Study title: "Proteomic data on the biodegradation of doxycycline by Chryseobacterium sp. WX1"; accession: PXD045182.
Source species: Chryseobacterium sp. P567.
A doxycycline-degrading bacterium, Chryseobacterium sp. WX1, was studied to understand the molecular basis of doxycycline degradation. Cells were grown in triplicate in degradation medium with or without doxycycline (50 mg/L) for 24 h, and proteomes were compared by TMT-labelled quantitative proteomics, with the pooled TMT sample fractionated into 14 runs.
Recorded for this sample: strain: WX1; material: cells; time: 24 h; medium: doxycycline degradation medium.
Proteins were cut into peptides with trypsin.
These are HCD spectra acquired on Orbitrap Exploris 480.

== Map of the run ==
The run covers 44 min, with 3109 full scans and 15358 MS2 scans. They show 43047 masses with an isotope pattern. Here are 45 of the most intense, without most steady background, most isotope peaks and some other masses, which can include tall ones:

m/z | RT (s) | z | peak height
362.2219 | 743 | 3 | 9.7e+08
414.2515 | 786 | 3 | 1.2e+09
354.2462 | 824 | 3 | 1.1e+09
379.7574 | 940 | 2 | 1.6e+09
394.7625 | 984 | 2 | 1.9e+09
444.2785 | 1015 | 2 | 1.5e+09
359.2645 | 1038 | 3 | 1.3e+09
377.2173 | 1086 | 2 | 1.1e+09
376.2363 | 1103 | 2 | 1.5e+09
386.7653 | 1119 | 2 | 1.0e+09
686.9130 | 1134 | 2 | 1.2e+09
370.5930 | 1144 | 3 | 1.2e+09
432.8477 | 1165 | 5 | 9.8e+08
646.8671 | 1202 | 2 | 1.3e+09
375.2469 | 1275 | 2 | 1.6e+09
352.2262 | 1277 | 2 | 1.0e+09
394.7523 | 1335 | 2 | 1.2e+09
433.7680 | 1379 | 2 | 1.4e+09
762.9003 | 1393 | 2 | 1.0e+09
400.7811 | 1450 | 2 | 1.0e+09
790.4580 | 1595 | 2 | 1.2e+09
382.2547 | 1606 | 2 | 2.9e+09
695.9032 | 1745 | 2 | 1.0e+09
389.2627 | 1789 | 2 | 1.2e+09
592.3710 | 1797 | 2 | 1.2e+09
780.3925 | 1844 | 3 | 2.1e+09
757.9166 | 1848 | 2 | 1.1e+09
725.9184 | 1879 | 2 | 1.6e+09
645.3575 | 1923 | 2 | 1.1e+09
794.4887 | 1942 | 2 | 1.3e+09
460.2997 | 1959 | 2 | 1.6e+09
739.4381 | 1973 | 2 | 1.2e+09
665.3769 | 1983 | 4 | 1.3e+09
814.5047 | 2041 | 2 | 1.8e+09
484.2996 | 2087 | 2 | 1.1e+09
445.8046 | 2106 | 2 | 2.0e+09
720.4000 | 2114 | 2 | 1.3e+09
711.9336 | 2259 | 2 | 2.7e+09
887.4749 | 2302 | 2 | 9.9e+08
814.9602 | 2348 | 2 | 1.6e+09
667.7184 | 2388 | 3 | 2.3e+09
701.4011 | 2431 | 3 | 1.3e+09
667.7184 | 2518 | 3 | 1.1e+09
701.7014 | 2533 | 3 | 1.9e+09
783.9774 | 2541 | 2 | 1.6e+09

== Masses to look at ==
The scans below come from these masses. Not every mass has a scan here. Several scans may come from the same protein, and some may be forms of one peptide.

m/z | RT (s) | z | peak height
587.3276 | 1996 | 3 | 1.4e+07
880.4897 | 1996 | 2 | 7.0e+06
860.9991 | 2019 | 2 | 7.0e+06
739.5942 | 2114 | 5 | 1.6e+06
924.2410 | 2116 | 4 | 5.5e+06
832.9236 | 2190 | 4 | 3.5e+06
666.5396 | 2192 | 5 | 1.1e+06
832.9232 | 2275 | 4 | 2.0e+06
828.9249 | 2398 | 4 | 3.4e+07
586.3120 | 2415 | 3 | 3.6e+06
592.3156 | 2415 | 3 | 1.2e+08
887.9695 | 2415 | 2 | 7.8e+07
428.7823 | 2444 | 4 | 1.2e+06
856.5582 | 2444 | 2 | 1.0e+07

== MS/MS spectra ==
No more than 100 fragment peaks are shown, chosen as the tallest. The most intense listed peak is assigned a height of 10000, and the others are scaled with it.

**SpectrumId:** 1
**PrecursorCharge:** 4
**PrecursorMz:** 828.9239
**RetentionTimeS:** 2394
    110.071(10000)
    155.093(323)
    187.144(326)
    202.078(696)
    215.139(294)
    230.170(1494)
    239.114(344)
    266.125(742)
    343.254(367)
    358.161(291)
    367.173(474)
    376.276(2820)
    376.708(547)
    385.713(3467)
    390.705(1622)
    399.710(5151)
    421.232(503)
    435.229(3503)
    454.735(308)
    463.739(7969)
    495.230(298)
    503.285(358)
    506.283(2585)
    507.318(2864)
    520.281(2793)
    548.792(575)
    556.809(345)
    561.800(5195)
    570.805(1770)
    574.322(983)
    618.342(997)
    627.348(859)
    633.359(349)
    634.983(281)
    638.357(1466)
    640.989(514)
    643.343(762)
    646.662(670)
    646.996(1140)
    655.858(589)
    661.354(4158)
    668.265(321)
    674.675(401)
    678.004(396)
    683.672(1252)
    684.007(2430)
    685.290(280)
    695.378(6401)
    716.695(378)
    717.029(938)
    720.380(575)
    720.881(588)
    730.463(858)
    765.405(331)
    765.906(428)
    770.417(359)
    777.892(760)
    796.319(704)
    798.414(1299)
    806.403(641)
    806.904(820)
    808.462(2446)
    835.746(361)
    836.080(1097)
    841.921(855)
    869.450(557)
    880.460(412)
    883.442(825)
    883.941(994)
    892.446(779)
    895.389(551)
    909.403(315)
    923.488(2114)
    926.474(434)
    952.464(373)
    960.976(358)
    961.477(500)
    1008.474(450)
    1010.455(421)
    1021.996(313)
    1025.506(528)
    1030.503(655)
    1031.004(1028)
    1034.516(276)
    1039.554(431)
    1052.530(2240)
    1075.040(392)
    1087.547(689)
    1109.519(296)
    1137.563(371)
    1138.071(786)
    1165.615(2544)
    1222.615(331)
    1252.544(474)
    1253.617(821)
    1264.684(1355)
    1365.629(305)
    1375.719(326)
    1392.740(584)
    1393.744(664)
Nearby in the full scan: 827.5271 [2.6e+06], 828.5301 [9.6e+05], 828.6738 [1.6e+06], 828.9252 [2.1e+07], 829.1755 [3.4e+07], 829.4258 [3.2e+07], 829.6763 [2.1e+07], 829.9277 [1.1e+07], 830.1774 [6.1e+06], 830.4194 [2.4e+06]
Peak identities: 110.07 imm(H), 187.14 int LT-CO, 215.14 int LT, 230.17 cleaved tag, 239.11 int TH, 266.13 int HQ, 343.25 b1+, 358.16 int LED, 367.17 int THQ, 376.28 y1+, 390.71 b5-H2O++, 399.71 b5++, 435.23 b6++, 454.74 b7-H2O++, 463.74 b7++, 503.29 b2+, 507.32 y2+, 520.28 b8++, 561.80 b9-H2O++, 570.81 b9++, 574.32 b3+, 618.34 b10-H2O++, 627.35 b10++, 633.36 a4+, 638.36 y3+, 640.99 b17+++, 643.34 b4-H2O+, 655.86 b11++, 661.35 b4+, 683.67 b18+++, 684.01 b18+++ iso1, 695.38 y4+, 716.70 b19+++, 717.03 b19+++ iso1, 720.38 b12++, 720.88 b12++ iso1, 765.41 y11++, 765.91 y11++ iso1, 770.42 a5+, 777.89 b13++, 798.41 b5+, 806.40 b14++, 806.90 b14++ iso1, 808.46 y5+, 835.75 b22+++, 841.92 b15++, 869.45 b6+, 883.44 b16-H2O++, 883.94 b16-H2O++ iso1, 892.45 b16++, 923.49 y6+, 926.47 b7+, 960.98 b17++, 961.48 b17++ iso1, 1022.00 y17-NH3++, 1030.50 y17++, 1031.00 y17++ iso1, 1034.52 y7-H2O+, 1039.55 b8+, 1052.53 y7+, 1137.56 y19++, 1138.07 y19++ iso1, 1165.62 y8+, 1222.62 y21++, 1264.68 y9+, 1375.72 y10-NH3+, 1392.74 y10+, 1393.74 y10+ iso1
Peptide: [+229.1629]-IC[+57.0215]ASHAGLTLGEDGATHQVLEDIGMMK[+229.1629] - near certain
From: Transketolase (AOB46_15695, A0A0N0IV66, Chryseobacterium indologenes)

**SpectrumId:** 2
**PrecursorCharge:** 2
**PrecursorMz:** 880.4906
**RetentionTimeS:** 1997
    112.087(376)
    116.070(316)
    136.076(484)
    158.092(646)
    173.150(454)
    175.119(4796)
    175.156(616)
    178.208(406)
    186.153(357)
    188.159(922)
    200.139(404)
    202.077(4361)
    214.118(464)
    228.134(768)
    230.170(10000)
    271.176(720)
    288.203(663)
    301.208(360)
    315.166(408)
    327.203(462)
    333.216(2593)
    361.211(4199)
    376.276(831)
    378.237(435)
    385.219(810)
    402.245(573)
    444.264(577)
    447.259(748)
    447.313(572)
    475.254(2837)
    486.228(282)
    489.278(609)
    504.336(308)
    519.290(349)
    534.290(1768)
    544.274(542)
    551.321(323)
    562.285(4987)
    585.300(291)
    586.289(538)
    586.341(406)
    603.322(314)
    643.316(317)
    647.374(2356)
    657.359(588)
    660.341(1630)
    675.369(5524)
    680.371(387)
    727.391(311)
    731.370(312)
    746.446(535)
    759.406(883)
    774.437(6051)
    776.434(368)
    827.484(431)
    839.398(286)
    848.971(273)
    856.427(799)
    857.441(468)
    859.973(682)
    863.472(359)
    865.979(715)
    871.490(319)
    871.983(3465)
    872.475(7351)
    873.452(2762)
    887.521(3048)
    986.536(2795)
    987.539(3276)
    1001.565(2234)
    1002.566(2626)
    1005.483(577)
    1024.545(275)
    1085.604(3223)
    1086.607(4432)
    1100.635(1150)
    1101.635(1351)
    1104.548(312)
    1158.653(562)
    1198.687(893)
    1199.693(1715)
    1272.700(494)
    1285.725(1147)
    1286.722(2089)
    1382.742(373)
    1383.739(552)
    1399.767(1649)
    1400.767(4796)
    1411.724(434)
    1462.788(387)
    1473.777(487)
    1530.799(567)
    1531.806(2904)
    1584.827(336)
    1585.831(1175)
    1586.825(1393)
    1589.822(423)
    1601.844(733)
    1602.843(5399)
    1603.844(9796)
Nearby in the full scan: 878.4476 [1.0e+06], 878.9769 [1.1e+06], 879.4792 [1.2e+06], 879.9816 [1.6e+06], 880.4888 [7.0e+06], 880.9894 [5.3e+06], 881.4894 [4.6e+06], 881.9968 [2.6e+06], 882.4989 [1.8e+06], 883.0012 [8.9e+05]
Peak identities: 112.09 imm(R-NH3), 158.09 y1-NH3+, 175.12 y1+, 200.14 int IN-CO, 214.12 int NV, 228.13 int IN, 230.17 cleaved tag, 271.18 y2-NH3+, 288.20 y2+, 315.17 int NSI, 327.20 int VIN, 333.22 a1+, 361.21 b1+, 385.22 y3-NH3+, 402.25 y3+, 447.26 a2+, 475.25 b2+, 489.28 y4+, 534.29 a3+, 544.27 b3-H2O+, 562.29 b3+, 586.29 y5-NH3+, 603.32 y5+, 643.32 y6-NH3+, 647.37 a4+, 657.36 b4-H2O+, 660.34 y6+, 675.37 b4+, 746.45 a5+, 759.41 y7+, 774.44 b5+, 856.43 y8-NH3+, 871.49 parent-H2O++, 873.45 y8+, 887.52 b6+, 986.54 y9+, 987.54 y9+ iso1, 1001.57 b7+, 1002.57 b7+ iso1, 1085.60 y10+, 1100.64 b8+, 1101.64 b8+ iso1, 1198.69 y11+, 1285.73 y12+, 1382.74 y13-NH3+, 1383.74 y13-NH3+ iso1, 1399.77 y13+
Peptide: [+229.1629]-MNSIVINVGNSNIR - near certain
From: Type III pantothenate kinase (coaX, A0A411DRJ1, Chryseobacterium indologenes)

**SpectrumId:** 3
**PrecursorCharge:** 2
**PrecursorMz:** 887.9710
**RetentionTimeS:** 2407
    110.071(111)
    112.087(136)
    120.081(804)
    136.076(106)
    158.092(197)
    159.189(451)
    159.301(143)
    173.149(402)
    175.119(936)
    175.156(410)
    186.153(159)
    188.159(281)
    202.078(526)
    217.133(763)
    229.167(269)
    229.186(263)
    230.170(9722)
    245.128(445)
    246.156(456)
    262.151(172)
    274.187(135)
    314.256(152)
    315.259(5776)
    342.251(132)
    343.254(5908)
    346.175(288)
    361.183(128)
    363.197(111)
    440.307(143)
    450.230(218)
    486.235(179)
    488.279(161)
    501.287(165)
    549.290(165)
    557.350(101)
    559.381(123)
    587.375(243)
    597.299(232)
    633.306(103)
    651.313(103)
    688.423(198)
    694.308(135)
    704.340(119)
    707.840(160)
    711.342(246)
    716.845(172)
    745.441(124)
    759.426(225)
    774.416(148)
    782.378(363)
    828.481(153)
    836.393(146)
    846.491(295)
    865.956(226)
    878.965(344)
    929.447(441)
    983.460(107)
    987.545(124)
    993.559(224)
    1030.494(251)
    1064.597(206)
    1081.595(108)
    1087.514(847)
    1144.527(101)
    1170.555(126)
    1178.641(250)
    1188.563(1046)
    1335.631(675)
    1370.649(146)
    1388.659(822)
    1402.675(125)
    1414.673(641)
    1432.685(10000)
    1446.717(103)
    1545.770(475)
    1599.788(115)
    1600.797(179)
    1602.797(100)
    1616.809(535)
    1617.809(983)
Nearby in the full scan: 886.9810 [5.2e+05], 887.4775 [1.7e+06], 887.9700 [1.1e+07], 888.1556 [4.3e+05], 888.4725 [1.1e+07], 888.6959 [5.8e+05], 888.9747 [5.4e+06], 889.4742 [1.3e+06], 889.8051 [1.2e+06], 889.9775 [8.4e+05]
Peak identities: 112.09 imm(R-NH3), 120.08 imm(F), 158.09 y1-NH3+, 175.12 y1+, 217.13 int PF-CO, 230.17 cleaved tag, 245.13 int PF, 262.15 y2+, 315.26 a1+, 343.25 b1+, 346.18 y3-NH3+, 363.20 y3+, 440.31 b2+, 450.23 y4+, 559.38 a3+, 587.38 b3+, 597.30 y5+, 651.31 int PFTGTF, 688.42 b4+, 694.31 y6-NH3+, 707.84 y13-H2O++, 711.34 y6+, 716.85 y13++, 745.44 b5+, 782.38 y7+, 828.48 b6-H2O+, 846.49 b6+, 878.97 parent-H2O++, 929.45 y8+, 993.56 b7+, 1030.49 y9+, 1064.60 b8+, 1087.51 y10+, 1170.56 y11-H2O+, 1178.64 b9+, 1188.56 y11+, 1335.63 y12+, 1414.67 y13-H2O+, 1432.69 y13+
Peptide: [+229.1629]-IPFTGTFANFSTSR - near certain
From: Transketolase (AOB46_15695, A0A0N0IV66, Chryseobacterium indologenes)

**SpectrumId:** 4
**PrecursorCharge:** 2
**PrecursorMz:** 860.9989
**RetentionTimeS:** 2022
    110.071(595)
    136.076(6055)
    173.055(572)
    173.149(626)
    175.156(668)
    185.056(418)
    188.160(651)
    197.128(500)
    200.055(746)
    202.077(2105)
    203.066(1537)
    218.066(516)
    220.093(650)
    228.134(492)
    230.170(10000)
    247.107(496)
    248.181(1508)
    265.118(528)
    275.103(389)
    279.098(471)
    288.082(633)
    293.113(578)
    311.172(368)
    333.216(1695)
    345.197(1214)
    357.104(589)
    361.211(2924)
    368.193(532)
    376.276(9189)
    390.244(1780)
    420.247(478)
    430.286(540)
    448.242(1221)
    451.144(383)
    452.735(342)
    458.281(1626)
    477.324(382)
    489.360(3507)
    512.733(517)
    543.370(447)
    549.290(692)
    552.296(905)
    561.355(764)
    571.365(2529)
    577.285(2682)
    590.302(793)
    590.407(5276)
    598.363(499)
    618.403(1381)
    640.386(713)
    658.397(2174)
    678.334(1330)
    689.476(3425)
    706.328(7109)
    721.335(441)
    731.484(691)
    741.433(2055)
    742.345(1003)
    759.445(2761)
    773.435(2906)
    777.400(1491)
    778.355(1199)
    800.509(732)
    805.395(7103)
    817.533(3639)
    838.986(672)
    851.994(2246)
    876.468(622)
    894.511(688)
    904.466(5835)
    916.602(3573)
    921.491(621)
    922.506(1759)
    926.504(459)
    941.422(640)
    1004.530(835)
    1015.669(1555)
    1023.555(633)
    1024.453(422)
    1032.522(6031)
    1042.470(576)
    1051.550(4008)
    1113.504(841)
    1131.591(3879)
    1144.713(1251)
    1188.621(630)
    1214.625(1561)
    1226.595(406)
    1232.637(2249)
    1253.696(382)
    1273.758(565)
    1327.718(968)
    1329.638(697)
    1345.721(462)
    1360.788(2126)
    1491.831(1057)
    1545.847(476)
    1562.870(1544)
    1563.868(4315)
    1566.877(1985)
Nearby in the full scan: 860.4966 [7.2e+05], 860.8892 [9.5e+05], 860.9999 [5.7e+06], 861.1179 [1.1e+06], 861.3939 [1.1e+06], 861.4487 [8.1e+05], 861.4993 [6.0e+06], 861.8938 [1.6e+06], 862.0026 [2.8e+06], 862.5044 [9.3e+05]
Peak identities: 228.13 int VQ, 230.17 cleaved tag, 333.22 a1+, 361.21 b1+, 376.28 y1+, 420.25 a2+, 448.24 b2+, 489.36 y2+, 549.29 a3+, 577.29 b3+, 590.41 y3+, 678.33 a4+, 689.48 y4+, 706.33 b4+, 777.40 a5+, 800.51 y5-NH3+, 805.40 b5+, 817.53 y5+, 851.99 parent-H2O++, 876.47 a6+, 904.47 b6+, 916.60 y6+, 1004.53 a7+, 1015.67 y7+, 1032.52 b7+, 1131.59 b8+, 1144.71 y8+, 1214.63 b9-H2O+, 1232.64 b9+, 1273.76 y9+, 1327.72 b10-H2O+, 1345.72 b10+, 1360.79 y10+
Peptide: [+229.1629]-MSEEVVQVTIK[+229.1629] - near certain
From: CBS domain-containing protein (EU348_18830, A0A411DS05, Chryseobacterium indologenes)

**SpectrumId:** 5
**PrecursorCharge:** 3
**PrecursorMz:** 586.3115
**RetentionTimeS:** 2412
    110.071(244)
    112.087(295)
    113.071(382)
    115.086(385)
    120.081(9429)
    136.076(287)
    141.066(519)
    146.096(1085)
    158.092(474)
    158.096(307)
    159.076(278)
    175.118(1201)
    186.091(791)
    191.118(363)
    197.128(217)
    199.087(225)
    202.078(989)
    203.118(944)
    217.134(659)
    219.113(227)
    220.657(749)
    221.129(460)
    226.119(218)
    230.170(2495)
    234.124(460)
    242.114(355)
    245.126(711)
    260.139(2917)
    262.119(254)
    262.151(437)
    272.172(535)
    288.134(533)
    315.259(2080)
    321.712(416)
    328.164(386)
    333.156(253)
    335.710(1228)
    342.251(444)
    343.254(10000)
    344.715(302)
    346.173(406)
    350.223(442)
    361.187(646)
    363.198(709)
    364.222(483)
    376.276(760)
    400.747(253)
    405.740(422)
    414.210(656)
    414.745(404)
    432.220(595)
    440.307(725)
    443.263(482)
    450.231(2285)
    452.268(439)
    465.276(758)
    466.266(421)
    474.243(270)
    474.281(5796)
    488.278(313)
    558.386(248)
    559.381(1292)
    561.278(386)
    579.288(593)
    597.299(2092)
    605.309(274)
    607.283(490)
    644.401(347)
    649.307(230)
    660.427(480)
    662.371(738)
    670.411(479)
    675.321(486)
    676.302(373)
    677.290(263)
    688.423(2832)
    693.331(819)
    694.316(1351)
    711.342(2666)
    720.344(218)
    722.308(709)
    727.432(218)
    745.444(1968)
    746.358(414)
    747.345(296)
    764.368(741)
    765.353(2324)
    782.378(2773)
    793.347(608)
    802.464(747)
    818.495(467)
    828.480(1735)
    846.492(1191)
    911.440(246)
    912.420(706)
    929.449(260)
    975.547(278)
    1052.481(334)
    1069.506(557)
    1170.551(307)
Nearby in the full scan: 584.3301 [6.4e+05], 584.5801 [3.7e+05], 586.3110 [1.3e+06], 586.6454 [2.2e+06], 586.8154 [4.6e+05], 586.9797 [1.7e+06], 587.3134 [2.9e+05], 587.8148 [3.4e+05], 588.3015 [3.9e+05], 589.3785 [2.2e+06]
Relative to scan 3, the neutral mass is about 18.01 Da lighter. Shared peaks include that scan's y1+, y2+, y3+, y4+, y5+, y6+, y7+ and y8+. Shifted by that mass: that scan's b6+ to 828.48, b7+ to 975.55, y10+ to 1069.51, y11+ to 1170.55.
Peak identities: 112.09 imm(R-NH3), 113.07 int GT[-18.0106]-CO, 120.08 imm(F), 141.07 int GT[-18.0106], 158.09 y1-NH3+, 159.08 int TG, 175.12 y1+, 191.12 int FA-CO, 219.11 int FA, 230.17 cleaved tag, 234.12 int NF-CO, 242.11 int TGT[-18.0106], 245.13 y2-NH3+, 262.12 int NF, 262.15 y2+, 288.13 int GT[-18.0106]F, 315.26 a1+, 333.16 int FAN, 343.25 b1+, 346.17 y3-NH3+, 363.20 y3+, 432.22 y4-H2O+, 440.31 b2+, 450.23 y4+, 559.38 a3+, 579.29 y5-H2O+, 597.30 y5+, 660.43 a4+, 670.41 b4-H2O+, 688.42 b4+, 693.33 y6-H2O+, 694.32 y6-NH3+, 711.34 y6+, 727.43 b5-H2O+, 745.44 b5+, 764.37 y7-H2O+, 765.35 y7-NH3+, 782.38 y7+, 828.48 b6+, 911.44 y8-H2O+, 912.42 y8-NH3+, 929.45 y8+, 975.55 b7+, 1052.48 y10-NH3+, 1069.51 y10+, 1170.55 y11+
Peptide: [+229.1629]-IPFTGT[-18.0106]FANFSTSR - very likely
From: Transketolase (AOB46_15695, A0A0N0IV66, Chryseobacterium indologenes)

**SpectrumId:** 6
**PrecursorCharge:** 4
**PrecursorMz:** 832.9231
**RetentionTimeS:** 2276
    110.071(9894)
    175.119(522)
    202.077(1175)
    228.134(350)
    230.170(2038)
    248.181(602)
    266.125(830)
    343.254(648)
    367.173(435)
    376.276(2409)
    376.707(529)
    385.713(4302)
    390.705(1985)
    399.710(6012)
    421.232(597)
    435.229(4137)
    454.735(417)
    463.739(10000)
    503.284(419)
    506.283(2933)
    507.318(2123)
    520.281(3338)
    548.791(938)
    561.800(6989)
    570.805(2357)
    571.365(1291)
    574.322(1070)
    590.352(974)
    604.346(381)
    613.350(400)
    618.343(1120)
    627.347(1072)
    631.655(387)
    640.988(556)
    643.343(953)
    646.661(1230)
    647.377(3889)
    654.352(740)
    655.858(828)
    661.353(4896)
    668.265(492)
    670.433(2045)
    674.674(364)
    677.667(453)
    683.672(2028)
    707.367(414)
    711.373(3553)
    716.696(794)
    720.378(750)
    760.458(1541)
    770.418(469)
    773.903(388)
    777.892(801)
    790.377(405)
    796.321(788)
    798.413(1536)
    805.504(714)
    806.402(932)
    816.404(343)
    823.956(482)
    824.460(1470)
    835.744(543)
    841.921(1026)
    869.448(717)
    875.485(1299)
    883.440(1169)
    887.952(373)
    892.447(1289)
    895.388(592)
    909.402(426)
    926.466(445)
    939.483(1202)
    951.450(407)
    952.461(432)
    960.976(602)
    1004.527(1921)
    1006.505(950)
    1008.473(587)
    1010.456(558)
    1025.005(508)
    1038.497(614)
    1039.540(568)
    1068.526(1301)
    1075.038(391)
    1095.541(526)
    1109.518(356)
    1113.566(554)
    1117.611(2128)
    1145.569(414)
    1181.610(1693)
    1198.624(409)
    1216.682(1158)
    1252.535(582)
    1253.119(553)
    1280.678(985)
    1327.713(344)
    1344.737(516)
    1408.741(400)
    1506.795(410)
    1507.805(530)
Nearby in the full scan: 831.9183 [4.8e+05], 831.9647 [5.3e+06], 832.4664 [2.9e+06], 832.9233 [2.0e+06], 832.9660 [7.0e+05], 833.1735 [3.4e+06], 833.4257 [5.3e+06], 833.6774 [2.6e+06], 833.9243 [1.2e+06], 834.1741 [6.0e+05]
Relative to scan 1, the neutral mass is about 16.00 Da heavier. Shared peaks include that scan's b16++, b17++, b17+++, b18+++, b19+++, b22+++, y1+ and y2+. Moved by the same mass: that scan's y3+ to 654.35, y4+ to 711.37, y5+ to 824.46, y6+ to 939.48, y7+ to 1068.53.
Peak identities: 110.07 imm(H), 228.13 int QV, 230.17 cleaved tag, 266.13 int HQ, 343.25 b1+, 367.17 int THQ, 376.28 y1+, 390.71 b5-H2O++, 399.71 b5++, 435.23 b6++, 454.74 b7-H2O++, 463.74 b7++, 503.28 b2+, 507.32 y2+, 520.28 b8++, 561.80 b9-H2O++, 570.81 b9++, 574.32 b3+, 590.35 y3-CH4SO+, 618.34 b10-H2O++, 627.35 b10++, 640.99 b17+++, 643.34 b4-H2O+, 647.38 y4-CH4SO+, 654.35 y3+, 655.86 b11++, 661.35 b4+, 683.67 b18+++, 711.37 y4+, 716.70 b19+++, 720.38 b12++, 760.46 y5-CH4SO+, 770.42 a5+, 777.89 b13++, 798.41 b5+, 806.40 b14++, 824.46 y5+, 835.74 b22+++, 841.92 b15++, 869.45 b6+, 875.49 y6-CH4SO+, 883.44 b16-H2O++, 887.95 y14++, 892.45 b16++, 926.47 b7+, 939.48 y6+, 960.98 b17++, 1004.53 y7-CH4SO+, 1006.51 y17-CH4SO++, 1025.01 b18++, 1038.50 y17++, 1068.53 y7+, 1113.57 y19-CH4SO++, 1117.61 y8-CH4SO+, 1145.57 y19++, 1181.61 y8+, 1216.68 y9-CH4SO+, 1253.12 b22++, 1280.68 y9+, 1344.74 y10-CH4SO+, 1408.74 y10+
Peptide: [+229.1629]-IC[+57.0215]ASHAGLTLGEDGATHQVLEDIGM[+15.9949]MK[+229.1629] - very likely
From: Transketolase (AOB46_15695, A0A0N0IV66, Chryseobacterium indologenes)

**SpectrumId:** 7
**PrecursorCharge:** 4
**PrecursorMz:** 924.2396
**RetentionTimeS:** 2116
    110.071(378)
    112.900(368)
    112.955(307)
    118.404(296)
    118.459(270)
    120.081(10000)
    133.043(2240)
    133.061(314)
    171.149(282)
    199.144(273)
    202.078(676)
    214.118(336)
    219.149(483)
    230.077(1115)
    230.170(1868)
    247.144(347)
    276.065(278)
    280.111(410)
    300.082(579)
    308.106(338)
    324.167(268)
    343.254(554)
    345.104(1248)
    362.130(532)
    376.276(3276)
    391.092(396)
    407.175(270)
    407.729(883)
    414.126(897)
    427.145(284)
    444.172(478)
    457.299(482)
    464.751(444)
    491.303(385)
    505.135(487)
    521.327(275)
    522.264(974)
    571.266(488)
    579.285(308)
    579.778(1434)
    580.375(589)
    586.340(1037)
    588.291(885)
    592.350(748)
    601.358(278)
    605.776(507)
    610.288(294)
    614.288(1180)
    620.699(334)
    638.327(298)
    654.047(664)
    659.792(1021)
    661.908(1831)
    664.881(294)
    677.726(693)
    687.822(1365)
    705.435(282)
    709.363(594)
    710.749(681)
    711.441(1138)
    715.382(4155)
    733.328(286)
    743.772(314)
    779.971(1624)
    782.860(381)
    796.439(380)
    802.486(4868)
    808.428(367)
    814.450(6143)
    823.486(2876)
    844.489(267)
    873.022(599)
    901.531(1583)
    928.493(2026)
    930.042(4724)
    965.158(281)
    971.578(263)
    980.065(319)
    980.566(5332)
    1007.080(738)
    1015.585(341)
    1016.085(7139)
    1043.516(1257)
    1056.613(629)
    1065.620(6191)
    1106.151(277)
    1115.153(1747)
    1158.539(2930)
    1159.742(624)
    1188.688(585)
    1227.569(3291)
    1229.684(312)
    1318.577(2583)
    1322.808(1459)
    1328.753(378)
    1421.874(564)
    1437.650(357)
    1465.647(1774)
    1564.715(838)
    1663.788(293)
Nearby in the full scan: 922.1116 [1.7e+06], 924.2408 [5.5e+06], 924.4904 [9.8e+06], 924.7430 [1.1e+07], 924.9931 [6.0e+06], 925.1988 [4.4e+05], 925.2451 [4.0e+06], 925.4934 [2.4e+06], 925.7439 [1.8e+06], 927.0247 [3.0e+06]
Peak identities: 110.07 imm(H), 120.08 imm(F), 133.04 imm(C(cam)), 171.15 int VV-CO, 199.14 int VV, 214.12 int VN, 219.15 int FV-CO, 230.08 int ND, 230.17 cleaved tag, 247.14 int FV, 276.07 int DC[+57.0215], 280.11 int C[+57.0215]F-CO, 308.11 int C[+57.0215]F, 324.17 int VSH, 343.25 b1+, 345.10 int NDD, 376.28 y1+, 391.09 int DDC[+57.0215], 407.18 int C[+57.0215]FV, 444.17 int VNDD, 457.30 b2+, 491.30 y2+, 505.14 int NDDC[+57.0215], 521.33 int YK[+229.1629], 580.38 y6++, 586.34 b3+, 592.35 y3+, 601.36 y12+++, 654.05 y14+++, 661.91 y7++, 677.73 y15+++, 705.44 y4+, 710.75 y16+++, 711.44 y8++, 715.38 b4+, 743.77 y17+++, 779.97 y9++, 796.44 b5-H2O+, 802.49 y5+, 814.45 b5+, 823.49 y10++, 873.02 y11++, 901.53 y12++, 928.49 b6+, 930.04 y13++, 980.57 y14++, 1007.08 y15-H2O++, 1016.09 y15++, 1043.52 b7+, 1056.61 y16-H2O++, 1065.62 y16++, 1106.15 y17-H2O++, 1115.15 y17++, 1158.54 b8+, 1159.74 y6+, 1188.69 y18++, 1318.58 b9+, 1322.81 y7+, 1421.87 y8+, 1437.65 a10+, 1465.65 b10+, 1564.72 b11+, 1663.79 b12+
Peptide: [+229.1629]-INEEVNDDC[+57.0215]FVVATGGVSHVYK[+229.1629]PLTDK[+229.1629] - near certain
From: Type III pantothenate kinase (coaX, A0A411DRJ1, Chryseobacterium indologenes)

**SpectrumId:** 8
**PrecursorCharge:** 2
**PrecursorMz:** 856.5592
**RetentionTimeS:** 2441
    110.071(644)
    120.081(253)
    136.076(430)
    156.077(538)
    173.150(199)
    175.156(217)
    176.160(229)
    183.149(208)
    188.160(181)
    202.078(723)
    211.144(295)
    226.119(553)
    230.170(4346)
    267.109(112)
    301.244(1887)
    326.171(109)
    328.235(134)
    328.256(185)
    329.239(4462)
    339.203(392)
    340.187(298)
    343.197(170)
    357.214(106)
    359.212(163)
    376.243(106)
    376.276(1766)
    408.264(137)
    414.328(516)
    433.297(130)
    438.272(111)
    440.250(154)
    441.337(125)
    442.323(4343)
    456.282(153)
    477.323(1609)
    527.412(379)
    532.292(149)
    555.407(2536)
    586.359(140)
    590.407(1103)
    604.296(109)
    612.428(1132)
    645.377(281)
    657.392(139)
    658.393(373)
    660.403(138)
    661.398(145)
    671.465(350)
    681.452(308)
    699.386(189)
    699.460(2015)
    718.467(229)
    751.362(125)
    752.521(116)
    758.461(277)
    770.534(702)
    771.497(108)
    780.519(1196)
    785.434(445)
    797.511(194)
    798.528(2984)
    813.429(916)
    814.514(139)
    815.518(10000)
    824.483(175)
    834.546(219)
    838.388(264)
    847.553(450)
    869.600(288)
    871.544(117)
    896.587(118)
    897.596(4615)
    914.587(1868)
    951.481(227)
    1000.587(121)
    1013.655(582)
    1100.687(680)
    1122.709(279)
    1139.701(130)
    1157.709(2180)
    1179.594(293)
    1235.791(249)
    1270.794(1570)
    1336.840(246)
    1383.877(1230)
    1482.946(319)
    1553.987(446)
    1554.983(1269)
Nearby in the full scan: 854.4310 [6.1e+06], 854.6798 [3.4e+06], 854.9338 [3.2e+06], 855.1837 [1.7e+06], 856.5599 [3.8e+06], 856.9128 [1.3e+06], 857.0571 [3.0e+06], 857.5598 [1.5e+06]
Peak identities: 226.12 int PQ, 230.17 cleaved tag, 301.24 a1+, 329.24 b1+, 339.20 int PQL, 343.20 int QLT, 357.21 int IGSV, 376.28 y1+, 414.33 a2+, 438.27 int VPQL, 440.25 int PQLT, 442.32 b2+, 477.32 y2+, 527.41 a3+, 555.41 b3+, 590.41 y3+, 612.43 b4+, 671.47 a5+, 681.45 b5-H2O+, 699.46 b5+, 718.47 y4+, 770.53 a6+, 780.52 b6-H2O+, 797.51 y5-H2O+, 798.53 b6+, 815.52 y5+, 847.55 parent-H2O++, 869.60 a7+, 897.60 b7+, 914.59 y6+, 1013.66 y7+, 1100.69 y8+, 1122.71 b9+, 1139.70 y9-H2O+, 1157.71 y9+, 1235.79 b10+, 1270.79 y10+, 1336.84 b11+, 1383.88 y11+
Peptide: [+229.1629]-VIIGSVVPQLTK[+229.1629] - near certain
From: Type III pantothenate kinase (coaX, A0A411DRJ1, Chryseobacterium indologenes)

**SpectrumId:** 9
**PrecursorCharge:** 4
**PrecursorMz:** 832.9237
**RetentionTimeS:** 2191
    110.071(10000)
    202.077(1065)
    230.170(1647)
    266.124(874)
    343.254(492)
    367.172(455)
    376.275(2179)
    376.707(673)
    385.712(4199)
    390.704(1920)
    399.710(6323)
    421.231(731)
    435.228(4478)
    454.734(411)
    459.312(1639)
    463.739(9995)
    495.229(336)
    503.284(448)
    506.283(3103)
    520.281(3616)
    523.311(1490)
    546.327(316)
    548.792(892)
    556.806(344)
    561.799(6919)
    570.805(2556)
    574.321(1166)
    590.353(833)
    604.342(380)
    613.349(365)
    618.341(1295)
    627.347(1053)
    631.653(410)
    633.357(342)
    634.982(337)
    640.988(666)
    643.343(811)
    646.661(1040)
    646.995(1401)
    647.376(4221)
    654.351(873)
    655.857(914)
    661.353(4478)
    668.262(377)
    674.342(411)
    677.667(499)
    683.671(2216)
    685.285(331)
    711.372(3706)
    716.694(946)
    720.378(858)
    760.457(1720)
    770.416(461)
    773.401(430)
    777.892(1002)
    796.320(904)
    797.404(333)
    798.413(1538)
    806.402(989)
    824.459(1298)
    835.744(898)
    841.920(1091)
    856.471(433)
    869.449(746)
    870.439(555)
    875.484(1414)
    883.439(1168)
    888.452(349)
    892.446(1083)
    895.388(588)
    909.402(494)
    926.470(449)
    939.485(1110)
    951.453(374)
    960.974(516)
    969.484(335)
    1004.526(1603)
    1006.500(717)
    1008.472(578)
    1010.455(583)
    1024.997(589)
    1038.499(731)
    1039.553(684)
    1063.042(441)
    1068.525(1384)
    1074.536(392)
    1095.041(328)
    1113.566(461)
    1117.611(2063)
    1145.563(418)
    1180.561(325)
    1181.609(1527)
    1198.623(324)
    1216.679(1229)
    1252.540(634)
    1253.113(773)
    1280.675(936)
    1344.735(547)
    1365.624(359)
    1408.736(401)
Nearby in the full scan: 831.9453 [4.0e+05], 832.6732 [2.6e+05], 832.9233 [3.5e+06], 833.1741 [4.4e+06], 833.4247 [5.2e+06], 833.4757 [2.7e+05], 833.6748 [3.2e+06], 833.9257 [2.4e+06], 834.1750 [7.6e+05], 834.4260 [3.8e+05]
The same precursor as scan 6. A modification may sit on another residue here, which would move the fragments between the two sites. The peaks in common include that scan's y5+, y6+, y7+, y8+, y9+, y10+, y17++ and y19++.
Peak identities: 110.07 imm(H), 230.17 cleaved tag, 266.12 int HQ, 343.25 b1+, 367.17 int THQ, 376.28 y1+, 390.70 b5-H2O++, 399.71 b5++, 435.23 b6++, 454.73 b7-H2O++, 459.31 y2-CH4SO+, 463.74 b7++, 503.28 b2+, 506.28 y2-NH3+, 520.28 b8++, 523.31 y2+, 546.33 a3+, 561.80 b9-H2O++, 570.81 b9++, 574.32 b3+, 590.35 y3-CH4SO+, 618.34 b10-H2O++, 627.35 b10++, 633.36 a4+, 640.99 b17+++, 643.34 b4-H2O+, 647.38 y4-CH4SO+, 654.35 y3+, 655.86 b11++, 661.35 b4+, 683.67 b18+++, 711.37 y4+, 716.69 b19+++, 720.38 b12++, 760.46 y5-CH4SO+, 770.42 a5+, 773.40 y11++, 777.89 b13++, 797.40 b21+++, 798.41 b5+, 806.40 b14++, 824.46 y5+, 835.74 b22+++, 841.92 b15++, 869.45 b6+, 875.48 y6-CH4SO+, 883.44 b16-H2O++, 892.45 b16++, 926.47 b7+, 939.49 y6+, 960.97 b17++, 1004.53 y7-CH4SO+, 1006.50 y17-CH4SO++, 1025.00 b18++, 1038.50 y17++, 1039.55 b8+, 1063.04 y18-CH4SO++, 1068.53 y7+, 1074.54 b19++, 1095.04 y18++, 1113.57 y19-CH4SO++, 1117.61 y8-CH4SO+, 1145.56 y19++, 1181.61 y8+, 1216.68 y9-CH4SO+, 1253.11 b22++, 1280.68 y9+, 1344.74 y10-CH4SO+, 1408.74 y10+
Peptide: [+229.1629]-IC[+57.0215]ASHAGLTLGEDGATHQVLEDIGMM[+15.9949]K[+229.1629] - near certain
From: Transketolase (AOB46_15695, A0A0N0IV66, Chryseobacterium indologenes)

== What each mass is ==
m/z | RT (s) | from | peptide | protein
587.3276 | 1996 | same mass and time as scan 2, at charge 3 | [+229.1629]-MNSIVINVGNSNIR | coaX
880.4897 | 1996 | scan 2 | [+229.1629]-MNSIVINVGNSNIR | coaX
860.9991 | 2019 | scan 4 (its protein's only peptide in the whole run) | [+229.1629]-MSEEVVQVTIK[+229.1629] | CBS domain-containing protein (A0A411DS05) (rests on one peptide)
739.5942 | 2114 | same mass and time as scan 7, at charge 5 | [+229.1629]-INEEVNDDC[+57.0215]FVVATGGVSHVYK[+229.1629]PLTDK[+229.1629] | coaX
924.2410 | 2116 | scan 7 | [+229.1629]-INEEVNDDC[+57.0215]FVVATGGVSHVYK[+229.1629]PLTDK[+229.1629] | coaX
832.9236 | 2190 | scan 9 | [+229.1629]-IC[+57.0215]ASHAGLTLGEDGATHQVLEDIGMM[+15.9949]K[+229.1629] | Transketolase (A0A0N0IV66)
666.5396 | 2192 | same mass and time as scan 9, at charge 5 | [+229.1629]-IC[+57.0215]ASHAGLTLGEDGATHQVLEDIGMM[+15.9949]K[+229.1629] | Transketolase (A0A0N0IV66)
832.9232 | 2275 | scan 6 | [+229.1629]-IC[+57.0215]ASHAGLTLGEDGATHQVLEDIGM[+15.9949]MK[+229.1629] | Transketolase (A0A0N0IV66)
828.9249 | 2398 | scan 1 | [+229.1629]-IC[+57.0215]ASHAGLTLGEDGATHQVLEDIGMMK[+229.1629] | Transketolase (A0A0N0IV66)
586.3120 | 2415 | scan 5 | [+229.1629]-IPFTGT[-18.0106]FANFSTSR | Transketolase (A0A0N0IV66)
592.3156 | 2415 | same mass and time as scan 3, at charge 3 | [+229.1629]-IPFTGTFANFSTSR | Transketolase (A0A0N0IV66)
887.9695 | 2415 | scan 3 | [+229.1629]-IPFTGTFANFSTSR | Transketolase (A0A0N0IV66)
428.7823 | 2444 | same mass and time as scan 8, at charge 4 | [+229.1629]-VIIGSVVPQLTK[+229.1629] | coaX
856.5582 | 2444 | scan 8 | [+229.1629]-VIIGSVVPQLTK[+229.1629] | coaX

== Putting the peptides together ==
- Scans 1, 3, 5, 6 and 9: 2 peptides of Transketolase (AOB46_15695, A0A0N0IV66, Chryseobacterium indologenes). These scans cover residues 76-89 and 107-133 of its 315 residues.
- Scans 2, 7 and 8: 3 peptides of Type III pantothenate kinase (coaX, A0A411DRJ1, Chryseobacterium indologenes). These scans cover residues 1-14, 61-72 and 206-232 of its 252 residues.